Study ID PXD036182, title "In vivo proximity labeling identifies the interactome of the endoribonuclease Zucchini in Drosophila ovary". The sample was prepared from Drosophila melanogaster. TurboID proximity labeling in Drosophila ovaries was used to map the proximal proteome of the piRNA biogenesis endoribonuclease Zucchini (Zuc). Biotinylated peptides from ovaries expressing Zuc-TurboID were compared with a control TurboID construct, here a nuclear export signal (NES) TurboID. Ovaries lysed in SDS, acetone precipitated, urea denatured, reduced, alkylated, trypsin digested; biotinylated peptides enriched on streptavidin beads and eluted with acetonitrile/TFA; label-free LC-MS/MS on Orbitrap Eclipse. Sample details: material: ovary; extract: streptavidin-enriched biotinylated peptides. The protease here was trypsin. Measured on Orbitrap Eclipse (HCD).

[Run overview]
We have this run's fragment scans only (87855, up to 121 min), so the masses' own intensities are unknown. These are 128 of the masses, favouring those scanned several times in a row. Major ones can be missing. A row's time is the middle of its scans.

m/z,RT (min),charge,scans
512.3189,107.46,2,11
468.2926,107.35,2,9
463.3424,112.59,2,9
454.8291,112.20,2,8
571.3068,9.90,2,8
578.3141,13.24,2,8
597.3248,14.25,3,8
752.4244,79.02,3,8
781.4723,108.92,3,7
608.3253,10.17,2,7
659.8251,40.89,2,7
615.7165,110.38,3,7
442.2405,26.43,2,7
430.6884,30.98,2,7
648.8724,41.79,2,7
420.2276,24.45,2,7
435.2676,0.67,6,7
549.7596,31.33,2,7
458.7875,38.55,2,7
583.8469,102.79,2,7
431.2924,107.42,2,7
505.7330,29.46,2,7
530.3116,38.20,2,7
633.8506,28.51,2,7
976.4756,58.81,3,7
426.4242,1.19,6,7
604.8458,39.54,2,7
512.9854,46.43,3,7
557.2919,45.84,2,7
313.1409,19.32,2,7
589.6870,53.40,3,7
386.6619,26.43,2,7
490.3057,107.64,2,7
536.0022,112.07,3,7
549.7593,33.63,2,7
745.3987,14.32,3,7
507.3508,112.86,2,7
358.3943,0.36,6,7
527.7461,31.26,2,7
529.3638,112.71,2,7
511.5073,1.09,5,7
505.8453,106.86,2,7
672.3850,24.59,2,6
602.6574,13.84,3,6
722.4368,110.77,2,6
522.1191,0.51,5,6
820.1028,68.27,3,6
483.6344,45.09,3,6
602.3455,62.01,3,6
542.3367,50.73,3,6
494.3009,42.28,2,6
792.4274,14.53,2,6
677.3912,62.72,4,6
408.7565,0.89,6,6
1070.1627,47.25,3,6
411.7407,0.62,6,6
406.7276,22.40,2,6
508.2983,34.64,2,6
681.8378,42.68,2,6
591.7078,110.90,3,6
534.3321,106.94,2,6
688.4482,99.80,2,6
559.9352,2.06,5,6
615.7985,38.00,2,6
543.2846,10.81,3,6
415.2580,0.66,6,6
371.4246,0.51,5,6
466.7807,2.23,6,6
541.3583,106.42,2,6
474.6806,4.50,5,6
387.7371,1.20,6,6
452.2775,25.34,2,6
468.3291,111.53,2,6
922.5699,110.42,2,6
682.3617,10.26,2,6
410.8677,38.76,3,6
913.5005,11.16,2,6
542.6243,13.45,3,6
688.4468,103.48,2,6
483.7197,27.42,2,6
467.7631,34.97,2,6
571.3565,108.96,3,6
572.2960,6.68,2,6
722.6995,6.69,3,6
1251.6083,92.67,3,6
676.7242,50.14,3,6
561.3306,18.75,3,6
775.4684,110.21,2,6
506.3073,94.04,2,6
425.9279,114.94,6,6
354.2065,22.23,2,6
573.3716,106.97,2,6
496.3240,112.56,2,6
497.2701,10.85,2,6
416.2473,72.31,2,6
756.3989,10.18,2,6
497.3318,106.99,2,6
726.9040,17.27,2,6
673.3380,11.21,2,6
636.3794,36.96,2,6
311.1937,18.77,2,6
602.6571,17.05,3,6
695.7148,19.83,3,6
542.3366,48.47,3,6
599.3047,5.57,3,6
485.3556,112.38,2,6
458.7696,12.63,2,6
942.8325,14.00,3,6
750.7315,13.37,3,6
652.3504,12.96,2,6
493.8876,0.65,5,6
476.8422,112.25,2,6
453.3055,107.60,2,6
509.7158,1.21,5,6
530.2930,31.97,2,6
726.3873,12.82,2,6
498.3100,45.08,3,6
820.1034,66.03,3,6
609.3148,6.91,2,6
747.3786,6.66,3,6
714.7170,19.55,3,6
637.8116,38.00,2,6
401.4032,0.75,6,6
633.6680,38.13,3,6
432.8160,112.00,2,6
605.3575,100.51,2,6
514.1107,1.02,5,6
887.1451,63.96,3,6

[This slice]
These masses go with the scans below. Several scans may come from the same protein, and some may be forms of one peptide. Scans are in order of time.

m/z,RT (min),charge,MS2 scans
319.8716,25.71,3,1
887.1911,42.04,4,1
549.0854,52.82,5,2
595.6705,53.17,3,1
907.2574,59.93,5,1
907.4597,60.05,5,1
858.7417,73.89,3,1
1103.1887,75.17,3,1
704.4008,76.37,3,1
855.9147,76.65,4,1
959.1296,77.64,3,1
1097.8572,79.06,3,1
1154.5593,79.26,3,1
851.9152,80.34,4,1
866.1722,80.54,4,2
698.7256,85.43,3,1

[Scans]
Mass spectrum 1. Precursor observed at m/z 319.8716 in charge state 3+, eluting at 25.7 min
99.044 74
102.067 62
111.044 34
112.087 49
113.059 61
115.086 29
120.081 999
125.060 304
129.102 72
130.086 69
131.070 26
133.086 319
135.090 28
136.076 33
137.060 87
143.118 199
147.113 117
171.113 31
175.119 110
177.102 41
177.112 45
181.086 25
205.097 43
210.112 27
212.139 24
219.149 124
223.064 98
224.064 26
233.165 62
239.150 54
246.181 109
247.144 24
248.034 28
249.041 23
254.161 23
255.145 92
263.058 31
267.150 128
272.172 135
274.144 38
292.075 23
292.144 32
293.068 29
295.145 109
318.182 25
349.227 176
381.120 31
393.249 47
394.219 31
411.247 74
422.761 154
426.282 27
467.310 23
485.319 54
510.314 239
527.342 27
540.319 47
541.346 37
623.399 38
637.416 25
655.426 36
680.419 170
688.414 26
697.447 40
Putative IDs:
* LFGIVRPR (99%)
Peak labels:
120.081  imm F
510.314  y(4)-NH3
143.118  internal GI-CO
349.227  y(6)²⁺
680.419  y(6)-NH3
422.761  y(7)²⁺
272.172  y(2)
175.119  y(1)
255.145  y(2)-NH3
411.247  y(3)-NH3
233.165  a(2)
112.087  imm R-NH3
205.097  internal FG
177.102  internal FG-CO
697.447  y(6)
623.399  y(5)-NH3
171.113  internal GI
426.282  internal GIVR
527.342  y(4)
318.182  b(3)
254.161  y(2)-H2O

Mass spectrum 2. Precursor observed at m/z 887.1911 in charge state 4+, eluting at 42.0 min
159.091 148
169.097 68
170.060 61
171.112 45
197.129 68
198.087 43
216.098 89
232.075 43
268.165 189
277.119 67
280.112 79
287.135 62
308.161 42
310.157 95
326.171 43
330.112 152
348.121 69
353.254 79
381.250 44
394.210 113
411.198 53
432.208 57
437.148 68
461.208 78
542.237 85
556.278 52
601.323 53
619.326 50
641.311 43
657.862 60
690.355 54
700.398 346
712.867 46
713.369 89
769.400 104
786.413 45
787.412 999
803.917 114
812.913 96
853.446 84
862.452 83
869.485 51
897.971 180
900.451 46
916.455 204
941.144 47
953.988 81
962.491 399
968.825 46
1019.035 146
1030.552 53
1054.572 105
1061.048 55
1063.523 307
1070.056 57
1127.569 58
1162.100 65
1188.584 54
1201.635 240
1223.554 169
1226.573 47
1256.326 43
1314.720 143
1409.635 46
Putative IDs:
* APVISAEKAYHEQLSVAEITNAC[+57.0215]FEPANQMVK (99%)
Peak labels:
787.412  y(7)
962.491  b(18)²⁺
1063.523  y(9)
916.455  y(8)
268.165  b(3)
897.971  b(17)²⁺
1223.554  y(10)
1019.035  b(19)²⁺
803.917  b(15)-H2O²⁺
394.210  y(7)²⁺
769.400  b(14)²⁺
812.913  b(15)²⁺
216.098  internal TN
713.369  b(20)³⁺
542.237  internal PANQM
853.446  b(16)-H2O²⁺
862.452  b(16)²⁺
953.988  b(18)-NH3²⁺
353.254  a(4)
169.097  b(2)
437.148  internal C[+57.0215]FE
197.129  internal PV
277.119  internal FE
1162.100  b(22)²⁺
287.135  internal TNA
1061.048  b(20)-NH3²⁺
690.355  y(6)
411.198  internal PANQ
1030.552  b(10)
619.326  y(5)
712.867  b(13)²⁺
171.112  internal VA
381.250  b(4)
232.075  internal AC[+57.0215]
641.311  internal PANQMV
198.087  internal TN-H2O

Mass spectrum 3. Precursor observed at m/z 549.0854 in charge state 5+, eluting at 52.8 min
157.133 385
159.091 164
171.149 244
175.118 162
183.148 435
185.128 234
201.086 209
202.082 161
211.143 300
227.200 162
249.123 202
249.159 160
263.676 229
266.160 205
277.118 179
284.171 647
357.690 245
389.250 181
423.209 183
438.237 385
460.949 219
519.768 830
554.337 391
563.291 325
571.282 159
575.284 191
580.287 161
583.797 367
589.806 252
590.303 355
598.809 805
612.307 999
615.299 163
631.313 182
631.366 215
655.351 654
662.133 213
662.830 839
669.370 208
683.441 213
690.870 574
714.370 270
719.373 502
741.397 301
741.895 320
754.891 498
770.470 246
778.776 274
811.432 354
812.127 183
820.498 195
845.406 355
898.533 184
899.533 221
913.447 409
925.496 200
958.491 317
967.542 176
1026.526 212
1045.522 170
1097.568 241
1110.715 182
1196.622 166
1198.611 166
Putative IDs:
* VQRAVC[+57.0215]MLSNTTAIAEAWARLDHK (99%)
Peak labels:
598.809  y(10)²⁺
655.351  y(11)²⁺
284.171  y(2)
690.870  y(12)²⁺
554.337  b(5)
590.303  y(10)-NH3²⁺
845.406  b(7)
563.291  y(9)²⁺
741.895  y(13)²⁺ isotope
958.491  b(8)
741.397  y(13)²⁺
714.370  b(6)
589.806  y(10)-H2O²⁺
357.690  b(6)²⁺
266.160  y(2)-H2O
925.496  y(7)
423.209  b(7)²⁺
1045.522  b(9)
1196.622  y(10)
159.091  imm W
580.287  b(10)²⁺
571.282  b(10)-H2O²⁺

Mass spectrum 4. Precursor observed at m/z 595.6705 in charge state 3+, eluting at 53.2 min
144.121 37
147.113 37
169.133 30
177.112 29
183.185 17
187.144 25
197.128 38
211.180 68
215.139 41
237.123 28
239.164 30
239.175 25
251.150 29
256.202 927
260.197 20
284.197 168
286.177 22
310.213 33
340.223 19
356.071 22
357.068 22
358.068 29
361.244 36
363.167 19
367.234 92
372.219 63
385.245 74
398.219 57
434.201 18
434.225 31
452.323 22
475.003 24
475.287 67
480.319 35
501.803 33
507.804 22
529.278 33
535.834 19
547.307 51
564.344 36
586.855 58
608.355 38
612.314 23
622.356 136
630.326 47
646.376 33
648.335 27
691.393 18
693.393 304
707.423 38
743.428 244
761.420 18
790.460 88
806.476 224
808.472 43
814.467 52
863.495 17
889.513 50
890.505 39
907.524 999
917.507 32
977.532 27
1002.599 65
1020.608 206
Putative IDs:
* IHFPLVTYAPVISAEK (99%)
Peak labels:
743.428  y(7)
790.460  b(7)-H2O
372.219  y(7)²⁺
398.219  b(3)
814.467  y(8)
547.307  y(5)
808.472  b(7)
608.355  b(5)
707.423  b(6)
147.113  y(1)
646.376  y(6)
434.225  y(4)
251.150  b(2)
977.532  y(9)

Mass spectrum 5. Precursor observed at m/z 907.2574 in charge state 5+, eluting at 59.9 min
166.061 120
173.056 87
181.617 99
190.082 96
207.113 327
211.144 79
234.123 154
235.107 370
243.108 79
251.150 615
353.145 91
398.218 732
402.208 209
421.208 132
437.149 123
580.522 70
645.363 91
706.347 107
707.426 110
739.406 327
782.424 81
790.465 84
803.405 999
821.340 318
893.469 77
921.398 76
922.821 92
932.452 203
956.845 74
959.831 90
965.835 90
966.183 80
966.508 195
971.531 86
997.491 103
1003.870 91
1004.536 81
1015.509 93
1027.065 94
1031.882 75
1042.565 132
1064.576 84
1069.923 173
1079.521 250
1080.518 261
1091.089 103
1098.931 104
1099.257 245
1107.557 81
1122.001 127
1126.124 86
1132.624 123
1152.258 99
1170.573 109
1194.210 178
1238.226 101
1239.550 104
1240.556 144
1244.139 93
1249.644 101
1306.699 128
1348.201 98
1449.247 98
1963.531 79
Compared with scan 4, this peptide measures about 2747.26 Da heavier. Shared peaks include scan 4's b(2), b(3) and b(6).
Putative IDs:
* IHFPLVTYAPVISAEKAYHEQLSVAEITNAC[+57.0215]FEPANQM[+15.9949]VK (90%)
Peak labels:
803.405  y(7)
398.218  b(3)
251.150  b(2)
739.406  y(7)-CH4SO
1080.518  y(9) isotope
1079.521  y(9)
402.208  y(7)²⁺
932.452  y(8)
1240.556  y(10) isotope
1042.565  b(9)
437.149  internal C[+57.0215]FE
707.426  b(6)
706.347  y(6)
1239.550  y(10)
645.363  internal PLVTYA
971.531  b(8)
790.465  b(7)-H2O

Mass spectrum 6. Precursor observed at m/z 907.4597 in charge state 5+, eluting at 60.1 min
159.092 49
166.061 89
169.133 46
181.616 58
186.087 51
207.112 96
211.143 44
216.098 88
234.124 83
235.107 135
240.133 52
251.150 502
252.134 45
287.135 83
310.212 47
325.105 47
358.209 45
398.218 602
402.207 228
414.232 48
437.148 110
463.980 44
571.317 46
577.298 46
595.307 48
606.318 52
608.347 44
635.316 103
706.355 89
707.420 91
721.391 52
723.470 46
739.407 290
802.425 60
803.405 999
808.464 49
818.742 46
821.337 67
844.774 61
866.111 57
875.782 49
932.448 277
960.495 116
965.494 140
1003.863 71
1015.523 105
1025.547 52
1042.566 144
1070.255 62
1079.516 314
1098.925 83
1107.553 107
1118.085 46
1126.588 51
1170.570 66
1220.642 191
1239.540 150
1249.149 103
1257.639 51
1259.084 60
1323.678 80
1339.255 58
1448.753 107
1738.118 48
Putative IDs:
* IHFPLVTYAPVISAEKAYHEQLSVAEITNAC[+57.0215]FEPANQM[+15.9949]VK picked at isotope +1 (90%)
Peak labels:
803.405  y(7)
398.218  b(3)
251.150  b(2)
1079.516  y(9)
739.407  y(7)-CH4SO
932.448  y(8)
402.207  y(7)²⁺
1239.540  y(10)
1042.566  b(9)
965.494  b(26)³⁺
235.107  internal YA
437.148  internal C[+57.0215]FE
1015.523  y(9)-CH4SO
635.316  y(5)
207.112  internal YA-CO
707.420  b(6)
706.355  y(6)
216.098  internal TN
287.135  internal TNA
186.087  internal NA
808.464  b(7)
310.212  internal PLV
571.317  y(5)-CH4SO
358.209  internal FPL
211.143  internal PL
608.347  b(5)

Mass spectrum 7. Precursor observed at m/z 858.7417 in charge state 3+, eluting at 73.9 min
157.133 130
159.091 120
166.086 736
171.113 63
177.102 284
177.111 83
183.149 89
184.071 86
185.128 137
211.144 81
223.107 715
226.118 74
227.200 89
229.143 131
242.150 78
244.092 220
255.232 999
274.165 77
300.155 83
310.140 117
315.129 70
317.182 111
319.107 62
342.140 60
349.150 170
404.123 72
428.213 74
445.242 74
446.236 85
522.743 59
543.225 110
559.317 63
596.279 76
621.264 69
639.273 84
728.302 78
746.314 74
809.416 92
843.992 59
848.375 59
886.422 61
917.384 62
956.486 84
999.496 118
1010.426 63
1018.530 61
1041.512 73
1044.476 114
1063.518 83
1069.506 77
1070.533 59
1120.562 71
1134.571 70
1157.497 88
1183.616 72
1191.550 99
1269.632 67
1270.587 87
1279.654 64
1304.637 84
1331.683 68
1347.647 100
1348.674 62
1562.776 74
Putative IDs:
* LADQC[+57.0215]TGLQGFLIFHSFGGGTGSGF (99%)
Peak labels:
166.086  y(1)
223.107  y(2)
349.150  y(4)-H2O
185.128  b(2)
157.133  a(2)
310.140  y(3)
1044.476  b(10)
1191.550  b(11)
1157.497  y(12)
1270.587  y(13)
446.236  internal LQGF
639.273  y(8)
1304.637  b(12)
300.155  b(3)
728.302  b(7)-H2O
428.213  b(4)
746.314  b(7)
404.123  internal DQC[+57.0215]
315.129  internal ADQ
621.264  y(8)-H2O
1010.426  y(11)
319.107  internal C[+57.0215]TG
886.422  b(16)-NH3²⁺

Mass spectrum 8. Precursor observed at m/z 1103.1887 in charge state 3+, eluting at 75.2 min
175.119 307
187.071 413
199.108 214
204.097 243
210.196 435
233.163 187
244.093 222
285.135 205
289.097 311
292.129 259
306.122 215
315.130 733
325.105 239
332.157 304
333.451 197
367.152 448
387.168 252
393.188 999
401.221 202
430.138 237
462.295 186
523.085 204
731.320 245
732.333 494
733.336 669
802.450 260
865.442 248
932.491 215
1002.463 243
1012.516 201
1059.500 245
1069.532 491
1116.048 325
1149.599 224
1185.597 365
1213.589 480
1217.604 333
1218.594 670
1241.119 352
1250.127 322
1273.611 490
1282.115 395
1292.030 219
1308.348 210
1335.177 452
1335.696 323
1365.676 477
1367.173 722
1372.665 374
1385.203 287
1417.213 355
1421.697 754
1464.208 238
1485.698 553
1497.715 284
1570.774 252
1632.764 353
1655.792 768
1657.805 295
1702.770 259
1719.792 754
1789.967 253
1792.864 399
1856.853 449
Putative IDs:
* ADQC[+57.0215]TGLQGFLIFHSFGGGTGSGFTSLLM[+15.9949]ER (99%)
Peak labels:
1655.792  y(17)-CH4SO
1421.697  y(15)-CH4SO
1719.792  y(17)
315.130  b(3)
1485.698  y(15)
1069.532  y(9)
1213.589  y(11)
1856.853  y(18)
187.071  b(2)
1792.864  y(18)-CH4SO
1185.597  y(23)-CH4SO²⁺
1417.213  y(27)²⁺
1632.764  y(16)
1217.604  y(23)²⁺
175.119  y(1)
1385.203  y(27)-CH4SO²⁺
1702.770  y(17)-NH3
292.129  internal SFG
865.442  y(7)
1002.463  y(19)²⁺
1012.516  y(8)

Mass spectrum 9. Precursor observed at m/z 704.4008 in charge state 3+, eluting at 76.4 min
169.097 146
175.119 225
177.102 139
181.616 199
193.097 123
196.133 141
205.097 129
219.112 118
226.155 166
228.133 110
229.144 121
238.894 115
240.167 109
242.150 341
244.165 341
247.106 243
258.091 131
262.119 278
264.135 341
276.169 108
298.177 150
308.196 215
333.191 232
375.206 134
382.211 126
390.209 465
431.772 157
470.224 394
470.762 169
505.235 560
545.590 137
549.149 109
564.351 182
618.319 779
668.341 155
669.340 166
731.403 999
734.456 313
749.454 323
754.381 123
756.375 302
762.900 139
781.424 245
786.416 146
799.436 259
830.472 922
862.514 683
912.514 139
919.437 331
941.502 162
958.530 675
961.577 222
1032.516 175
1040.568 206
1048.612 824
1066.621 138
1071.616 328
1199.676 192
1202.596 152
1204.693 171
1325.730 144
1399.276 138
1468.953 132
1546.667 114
Putative IDs:
* QYPPISLLQLQVLIDTNR (99%)
Peak labels:
731.403  y(6)
830.472  y(7)
618.319  y(5)
958.530  y(8)
505.235  y(4)
390.209  y(3)
242.150  internal LQ
264.135  a(2)
1071.616  y(9)
799.436  b(7)
781.424  b(7)-H2O
175.119  y(1)
308.196  internal PPI
1040.568  b(9)
1199.676  y(10)
470.762  y(8)-H2O²⁺
941.502  y(8)-NH3
668.341  b(6)-H2O
298.177  internal PIS
912.514  b(8)
228.133  internal QV

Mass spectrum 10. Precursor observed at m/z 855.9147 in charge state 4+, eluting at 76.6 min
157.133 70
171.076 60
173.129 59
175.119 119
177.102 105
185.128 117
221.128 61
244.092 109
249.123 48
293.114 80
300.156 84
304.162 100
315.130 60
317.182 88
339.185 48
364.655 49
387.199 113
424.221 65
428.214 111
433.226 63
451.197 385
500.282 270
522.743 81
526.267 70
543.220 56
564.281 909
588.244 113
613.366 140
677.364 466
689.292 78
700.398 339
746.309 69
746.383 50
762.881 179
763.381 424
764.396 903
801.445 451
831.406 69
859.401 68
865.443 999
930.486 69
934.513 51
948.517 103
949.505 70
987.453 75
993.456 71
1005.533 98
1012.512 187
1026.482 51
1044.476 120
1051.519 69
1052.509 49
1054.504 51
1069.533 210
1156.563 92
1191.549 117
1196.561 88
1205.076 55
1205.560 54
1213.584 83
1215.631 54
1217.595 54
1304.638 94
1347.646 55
Against scan 8, this peptide measures about 113.09 Da heavier. Recurring here: that scan's y(1), y(7), y(8), y(9), y(11) and y(23)²⁺. Shifted by that mass: that scan's b(2) to 300.156 (b(3) here), b(3) to 428.214 (b(4) here).
Putative IDs:
* LADQC[+57.0215]TGLQGFLIFHSFGGGTGSGFTSLLM[+15.9949]ER (99%)
Peak labels:
865.443  y(7)
564.281  y(4)
764.396  y(6)
677.364  y(5)
801.445  y(7)-CH4SO
451.197  y(3)
700.398  y(6)-CH4SO
500.282  y(4)-CH4SO
1069.533  y(9)
1012.512  y(8)
613.366  y(5)-CH4SO
1044.476  b(10)
175.119  y(1)
185.128  b(2)
1191.549  b(11)
588.244  b(5)
387.199  y(3)-CH4SO
428.214  b(4)
244.092  internal DQ
948.517  y(8)-CH4SO
304.162  y(2)
1005.533  y(9)-CH4SO
1304.638  b(12)
1156.563  y(10)
1196.561  y(11)-NH3
300.156  b(3)
1213.584  y(11)
689.292  b(6)
987.453  b(9)
993.456  y(19)-H2O²⁺
157.133  a(2)
526.267  y(9)-H2O²⁺
831.406  a(8)
746.309  b(7)
1051.519  y(9)-H2O
859.401  b(8)
424.221  y(7)-H2O²⁺
433.226  y(7)²⁺
221.128  internal FT-CO
315.130  internal ADQ
1205.076  b(24)²⁺
1217.595  y(23)²⁺
746.383  y(6)-H2O
1052.509  y(9)-NH3
339.185  y(5)²⁺
249.123  internal FT

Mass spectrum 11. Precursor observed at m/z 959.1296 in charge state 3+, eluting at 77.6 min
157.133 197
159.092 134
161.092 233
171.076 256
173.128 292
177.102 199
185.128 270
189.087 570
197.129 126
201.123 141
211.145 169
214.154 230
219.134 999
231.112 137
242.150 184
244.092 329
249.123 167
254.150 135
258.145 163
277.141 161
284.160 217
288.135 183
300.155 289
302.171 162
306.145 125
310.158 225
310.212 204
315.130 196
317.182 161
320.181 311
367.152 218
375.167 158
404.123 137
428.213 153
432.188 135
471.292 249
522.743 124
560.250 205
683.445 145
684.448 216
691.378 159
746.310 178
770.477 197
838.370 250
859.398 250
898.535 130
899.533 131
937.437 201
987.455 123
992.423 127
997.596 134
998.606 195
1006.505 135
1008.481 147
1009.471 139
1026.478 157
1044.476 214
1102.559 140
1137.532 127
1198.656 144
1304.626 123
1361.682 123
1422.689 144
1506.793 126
Relative to scan 7, this peptide measures about 301.16 Da heavier. The peaks in common include that scan's b(2), b(3), b(4), b(7), b(10) and b(12).
Putative IDs:
* LADQC[+57.0215]TGLQGFLIFHSFGGGTGSGFTSL (90%)
Peak labels:
219.134  y(2)
320.181  y(3)
300.155  b(3)
185.128  b(2)
859.398  b(8)
1044.476  b(10)
157.133  a(2)
315.130  internal ADQ
288.135  internal GFT-H2O
746.310  b(7)
302.171  y(3)-H2O
428.213  b(4)
201.123  y(2)-H2O
404.123  internal DQC[+57.0215]
432.188  internal C[+57.0215]TGL
306.145  internal GFT
987.455  b(9)
1304.626  b(12)

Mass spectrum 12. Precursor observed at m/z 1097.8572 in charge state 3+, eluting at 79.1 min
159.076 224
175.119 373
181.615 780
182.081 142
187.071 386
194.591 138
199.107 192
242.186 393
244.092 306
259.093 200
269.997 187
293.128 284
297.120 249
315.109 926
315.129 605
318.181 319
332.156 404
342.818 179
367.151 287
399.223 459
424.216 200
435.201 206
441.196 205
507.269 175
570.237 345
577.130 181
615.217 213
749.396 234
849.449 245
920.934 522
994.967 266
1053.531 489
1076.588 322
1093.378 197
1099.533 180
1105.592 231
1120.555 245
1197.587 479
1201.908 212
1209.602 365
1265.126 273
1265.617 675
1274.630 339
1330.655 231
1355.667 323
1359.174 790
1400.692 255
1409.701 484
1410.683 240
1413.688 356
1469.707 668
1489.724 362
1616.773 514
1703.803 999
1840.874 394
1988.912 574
Compared with scan 8, this peptide measures about 15.99 Da lighter. The peaks in common include that scan's b(2), b(3) and y(1). Shifted by that mass: scan 8's y(7) to 849.449, y(9) to 1053.531, y(11) to 1197.587, y(15) to 1469.707, y(16) to 1616.773.
Putative IDs:
* ADQC[+57.0215]TGLQGFLIFHSFGGGTGSGFTSLLMER (90%)
Peak labels:
1703.803  y(17)
1469.707  y(15)
315.129  b(3)
920.934  y(18)²⁺
1616.773  y(16)
1053.531  y(9)
1197.587  y(11)
1840.874  y(18)
187.071  b(2)
175.119  y(1)
1209.602  y(23)²⁺
1355.667  y(13)
318.181  internal GFL
1400.692  y(27)-NH3²⁺
297.120  b(3)-H2O
849.449  y(7)
159.076  a(2)
615.217  b(6)-H2O
435.201  y(3)

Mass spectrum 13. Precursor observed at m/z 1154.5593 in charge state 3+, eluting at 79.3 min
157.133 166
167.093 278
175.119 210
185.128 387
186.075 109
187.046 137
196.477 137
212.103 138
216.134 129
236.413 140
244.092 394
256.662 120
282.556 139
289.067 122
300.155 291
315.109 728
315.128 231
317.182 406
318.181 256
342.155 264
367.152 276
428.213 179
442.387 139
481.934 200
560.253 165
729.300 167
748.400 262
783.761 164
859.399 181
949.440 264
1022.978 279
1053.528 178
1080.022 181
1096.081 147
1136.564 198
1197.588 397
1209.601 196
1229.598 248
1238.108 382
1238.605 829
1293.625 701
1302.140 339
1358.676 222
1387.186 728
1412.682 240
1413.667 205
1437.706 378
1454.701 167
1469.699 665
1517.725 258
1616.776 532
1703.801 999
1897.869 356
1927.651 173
Relative to scan 10, the neutral mass is about 41.03 Da heavier. Recurring here: scan 10's b(2), b(3), b(4), b(8) and y(1). Shifted by that mass, divided by the ion's charge: scan 10's y(8) to 1053.528 (y(9) here), y(10) to 1197.588 (y(11) here), y(23)²⁺ to 1238.108.
Putative IDs:
* LADQC[+57.0215]TGLQGFLIFH[+57.0215]SFGGGTGSGFTSLLMER (90%)
Peak labels:
1703.801  y(17)
1238.605  y(23)²⁺ isotope
1387.186  y(26)²⁺
1293.625  y(24)-NH3²⁺
1469.699  y(15)
1616.776  y(16)
1197.588  y(11)
244.092  internal DQ
185.128  b(2)
1238.108  y(23)²⁺
1437.706  y(27)²⁺
1897.869  y(18)
1302.140  y(24)²⁺
300.155  b(3)
1022.978  y(19)²⁺
342.155  internal FH[+57.0215]
949.440  y(18)²⁺
748.400  y(6)
1517.725  y(28)²⁺
318.181  internal GFL
1229.598  y(23)-NH3²⁺
1412.682  y(14)
315.128  internal ADQ
1358.676  y(25)²⁺
175.119  y(1)
1209.601  y(22)²⁺
859.399  b(8)
428.213  b(4)
1053.528  y(9)
157.133  a(2)

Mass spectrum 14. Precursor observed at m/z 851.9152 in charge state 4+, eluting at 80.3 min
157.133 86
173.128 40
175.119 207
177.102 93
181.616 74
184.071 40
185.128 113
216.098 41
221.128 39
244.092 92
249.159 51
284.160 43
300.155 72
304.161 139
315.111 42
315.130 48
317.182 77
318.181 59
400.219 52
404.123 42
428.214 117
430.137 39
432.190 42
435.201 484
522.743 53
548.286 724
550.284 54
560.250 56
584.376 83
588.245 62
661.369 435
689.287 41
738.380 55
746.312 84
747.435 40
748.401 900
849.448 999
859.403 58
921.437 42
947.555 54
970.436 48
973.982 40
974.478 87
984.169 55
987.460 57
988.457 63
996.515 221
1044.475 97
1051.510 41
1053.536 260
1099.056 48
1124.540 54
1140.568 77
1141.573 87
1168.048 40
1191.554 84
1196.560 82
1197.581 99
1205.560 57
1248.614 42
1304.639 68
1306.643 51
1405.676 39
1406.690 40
Relative to scan 13, this peptide measures about 57.02 Da lighter. The peaks in common include scan 13's b(2), b(3), b(4), b(8), y(1), y(6), y(9) and y(11).
Putative IDs:
* LADQC[+57.0215]TGLQGFLIFHSFGGGTGSGFTSLLMER (99%)
Peak labels:
849.448  y(7)
748.401  y(6)
548.286  y(4)
435.201  y(3)
661.369  y(5)
1053.536  y(9)
996.515  y(8)
175.119  y(1)
304.161  y(2)
428.214  b(4)
185.128  b(2)
1197.581  y(11)
1044.475  b(10)
244.092  internal DQ
1141.573  y(10) isotope
157.133  a(2)
746.312  b(7)
1191.554  b(11)
1196.560  b(24)-NH3²⁺
1140.568  y(10)
300.155  b(3)
1304.639  b(12)
988.457  b(9) isotope
588.245  b(5)
318.181  internal GFL
859.403  b(8)
987.460  b(9)
560.250  a(5)
400.219  a(4)
315.130  internal ADQ
970.436  b(9)-NH3
404.123  internal DQC[+57.0215]
432.190  internal C[+57.0215]TGL
216.098  internal GGT
689.287  b(6)
1168.048  b(23)-NH3²⁺

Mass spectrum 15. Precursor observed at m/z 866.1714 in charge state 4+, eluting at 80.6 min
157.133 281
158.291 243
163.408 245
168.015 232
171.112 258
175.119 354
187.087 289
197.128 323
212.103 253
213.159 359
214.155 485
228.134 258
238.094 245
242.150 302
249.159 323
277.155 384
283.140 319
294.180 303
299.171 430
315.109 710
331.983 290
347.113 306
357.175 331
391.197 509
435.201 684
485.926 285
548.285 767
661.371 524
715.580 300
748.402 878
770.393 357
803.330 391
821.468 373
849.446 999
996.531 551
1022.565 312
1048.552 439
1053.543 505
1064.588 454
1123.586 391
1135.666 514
Putative IDs:
* [+57.0215]-LADQC[+57.0215]TGLQGFLIFHSFGGGTGSGFTSLLMER (40%)
* other (60%)
Peak labels:
849.446  y(7)
748.402  y(6)
548.285  y(4)
435.201  y(3)
996.531  y(8)
661.371  y(5)
1053.543  y(9)
214.155  a(2)
299.171  internal GLQ
803.330  b(7)
175.119  y(1)
357.175  b(3)
242.150  b(2)
171.112  b(1)

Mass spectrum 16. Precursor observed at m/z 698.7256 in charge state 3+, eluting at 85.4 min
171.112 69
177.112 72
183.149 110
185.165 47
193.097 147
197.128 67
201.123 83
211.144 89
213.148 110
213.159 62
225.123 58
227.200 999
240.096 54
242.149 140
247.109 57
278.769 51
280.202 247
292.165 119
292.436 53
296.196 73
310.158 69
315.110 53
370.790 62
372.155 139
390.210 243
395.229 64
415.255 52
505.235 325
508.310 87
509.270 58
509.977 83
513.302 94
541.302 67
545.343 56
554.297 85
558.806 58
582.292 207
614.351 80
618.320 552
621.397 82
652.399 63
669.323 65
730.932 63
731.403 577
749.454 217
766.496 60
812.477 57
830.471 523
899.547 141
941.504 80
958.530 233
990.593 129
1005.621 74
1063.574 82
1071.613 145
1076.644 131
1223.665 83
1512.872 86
Relative to scan 9, the neutral mass is about 17.03 Da lighter. Recurring here: that scan's y(3), y(4), y(5), y(6), y(7), y(8) and y(9).
Putative IDs:
* [-17.0265]-QYPPISLLQLQVLIDTNR (99%)
Peak labels:
731.403  y(6)
618.320  y(5)
830.471  y(7)
505.235  y(4)
390.210  y(3)
958.530  y(8)
582.292  b(5)
1071.613  y(9)
242.149  internal LQ
372.155  b(3)
183.149  internal PI-CO
211.144  internal PI
508.310  internal PPISL
1512.872  y(13)
554.297  a(5)
201.123  internal IS
621.397  internal PPISLL
941.504  y(8)-NH3
669.323  b(6)
395.229  internal PPIS
652.399  internal PISLLQ
213.159  internal VL
247.109  a(2)
185.165  internal VL-CO

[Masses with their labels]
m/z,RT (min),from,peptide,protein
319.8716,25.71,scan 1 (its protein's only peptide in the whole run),LFGIVRPR,Rat1 (rests on one peptide)
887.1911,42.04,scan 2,APVISAEKAYHEQLSVAEITNAC[+57.0215]FEPANQMVK,alphaTub84D (or a close relative)
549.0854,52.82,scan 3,VQRAVC[+57.0215]MLSNTTAIAEAWARLDHK,alphaTub84D (or a close relative)
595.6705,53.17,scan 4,IHFPLVTYAPVISAEK,alphaTub84D (or a close relative)
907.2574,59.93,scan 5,IHFPLVTYAPVISAEKAYHEQLSVAEITNAC[+57.0215]FEPANQM[+15.9949]VK,alphaTub84D (or a close relative)
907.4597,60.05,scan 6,IHFPLVTYAPVISAEKAYHEQLSVAEITNAC[+57.0215]FEPANQM[+15.9949]VK picked at isotope +1,alphaTub84D (or a close relative)
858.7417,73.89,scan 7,LADQC[+57.0215]TGLQGFLIFHSFGGGTGSGF,alphaTub84D (or a close relative)
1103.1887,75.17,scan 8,ADQC[+57.0215]TGLQGFLIFHSFGGGTGSGFTSLLM[+15.9949]ER,alphaTub84D (or a close relative)
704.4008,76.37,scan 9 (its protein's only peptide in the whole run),QYPPISLLQLQVLIDTNR,mRpL15 (rests on one peptide)
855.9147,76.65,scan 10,LADQC[+57.0215]TGLQGFLIFHSFGGGTGSGFTSLLM[+15.9949]ER,alphaTub84D (or a close relative)
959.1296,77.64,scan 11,LADQC[+57.0215]TGLQGFLIFHSFGGGTGSGFTSL,alphaTub84D (or a close relative)
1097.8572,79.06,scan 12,ADQC[+57.0215]TGLQGFLIFHSFGGGTGSGFTSLLMER,alphaTub84D (or a close relative)
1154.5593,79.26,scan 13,LADQC[+57.0215]TGLQGFLIFH[+57.0215]SFGGGTGSGFTSLLMER,alphaTub84D (or a close relative)
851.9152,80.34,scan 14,LADQC[+57.0215]TGLQGFLIFHSFGGGTGSGFTSLLMER,alphaTub84D (or a close relative)
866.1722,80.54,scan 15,[+57.0215]-LADQC[+57.0215]TGLQGFLIFHSFGGGTGSGFTSLLMER (only a guess),"alphaTub84D (or a close relative), if the peptide is right"
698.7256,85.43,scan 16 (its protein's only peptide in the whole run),[-17.0265]-QYPPISLLQLQVLIDTNR,mRpL15 (rests on one peptide)

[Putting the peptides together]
- Scans 2, 3, 4, 5, 6, 7, 8, 10, 11, 12, 13 and 14: 8 peptides of Tubulin alpha-3 chain (alphaTub84D, P06605). These scans cover residues 125-156, 265-304 and 371-394 of its 450 residues. Each could also come from a close relative. Scan 15 may belong here too.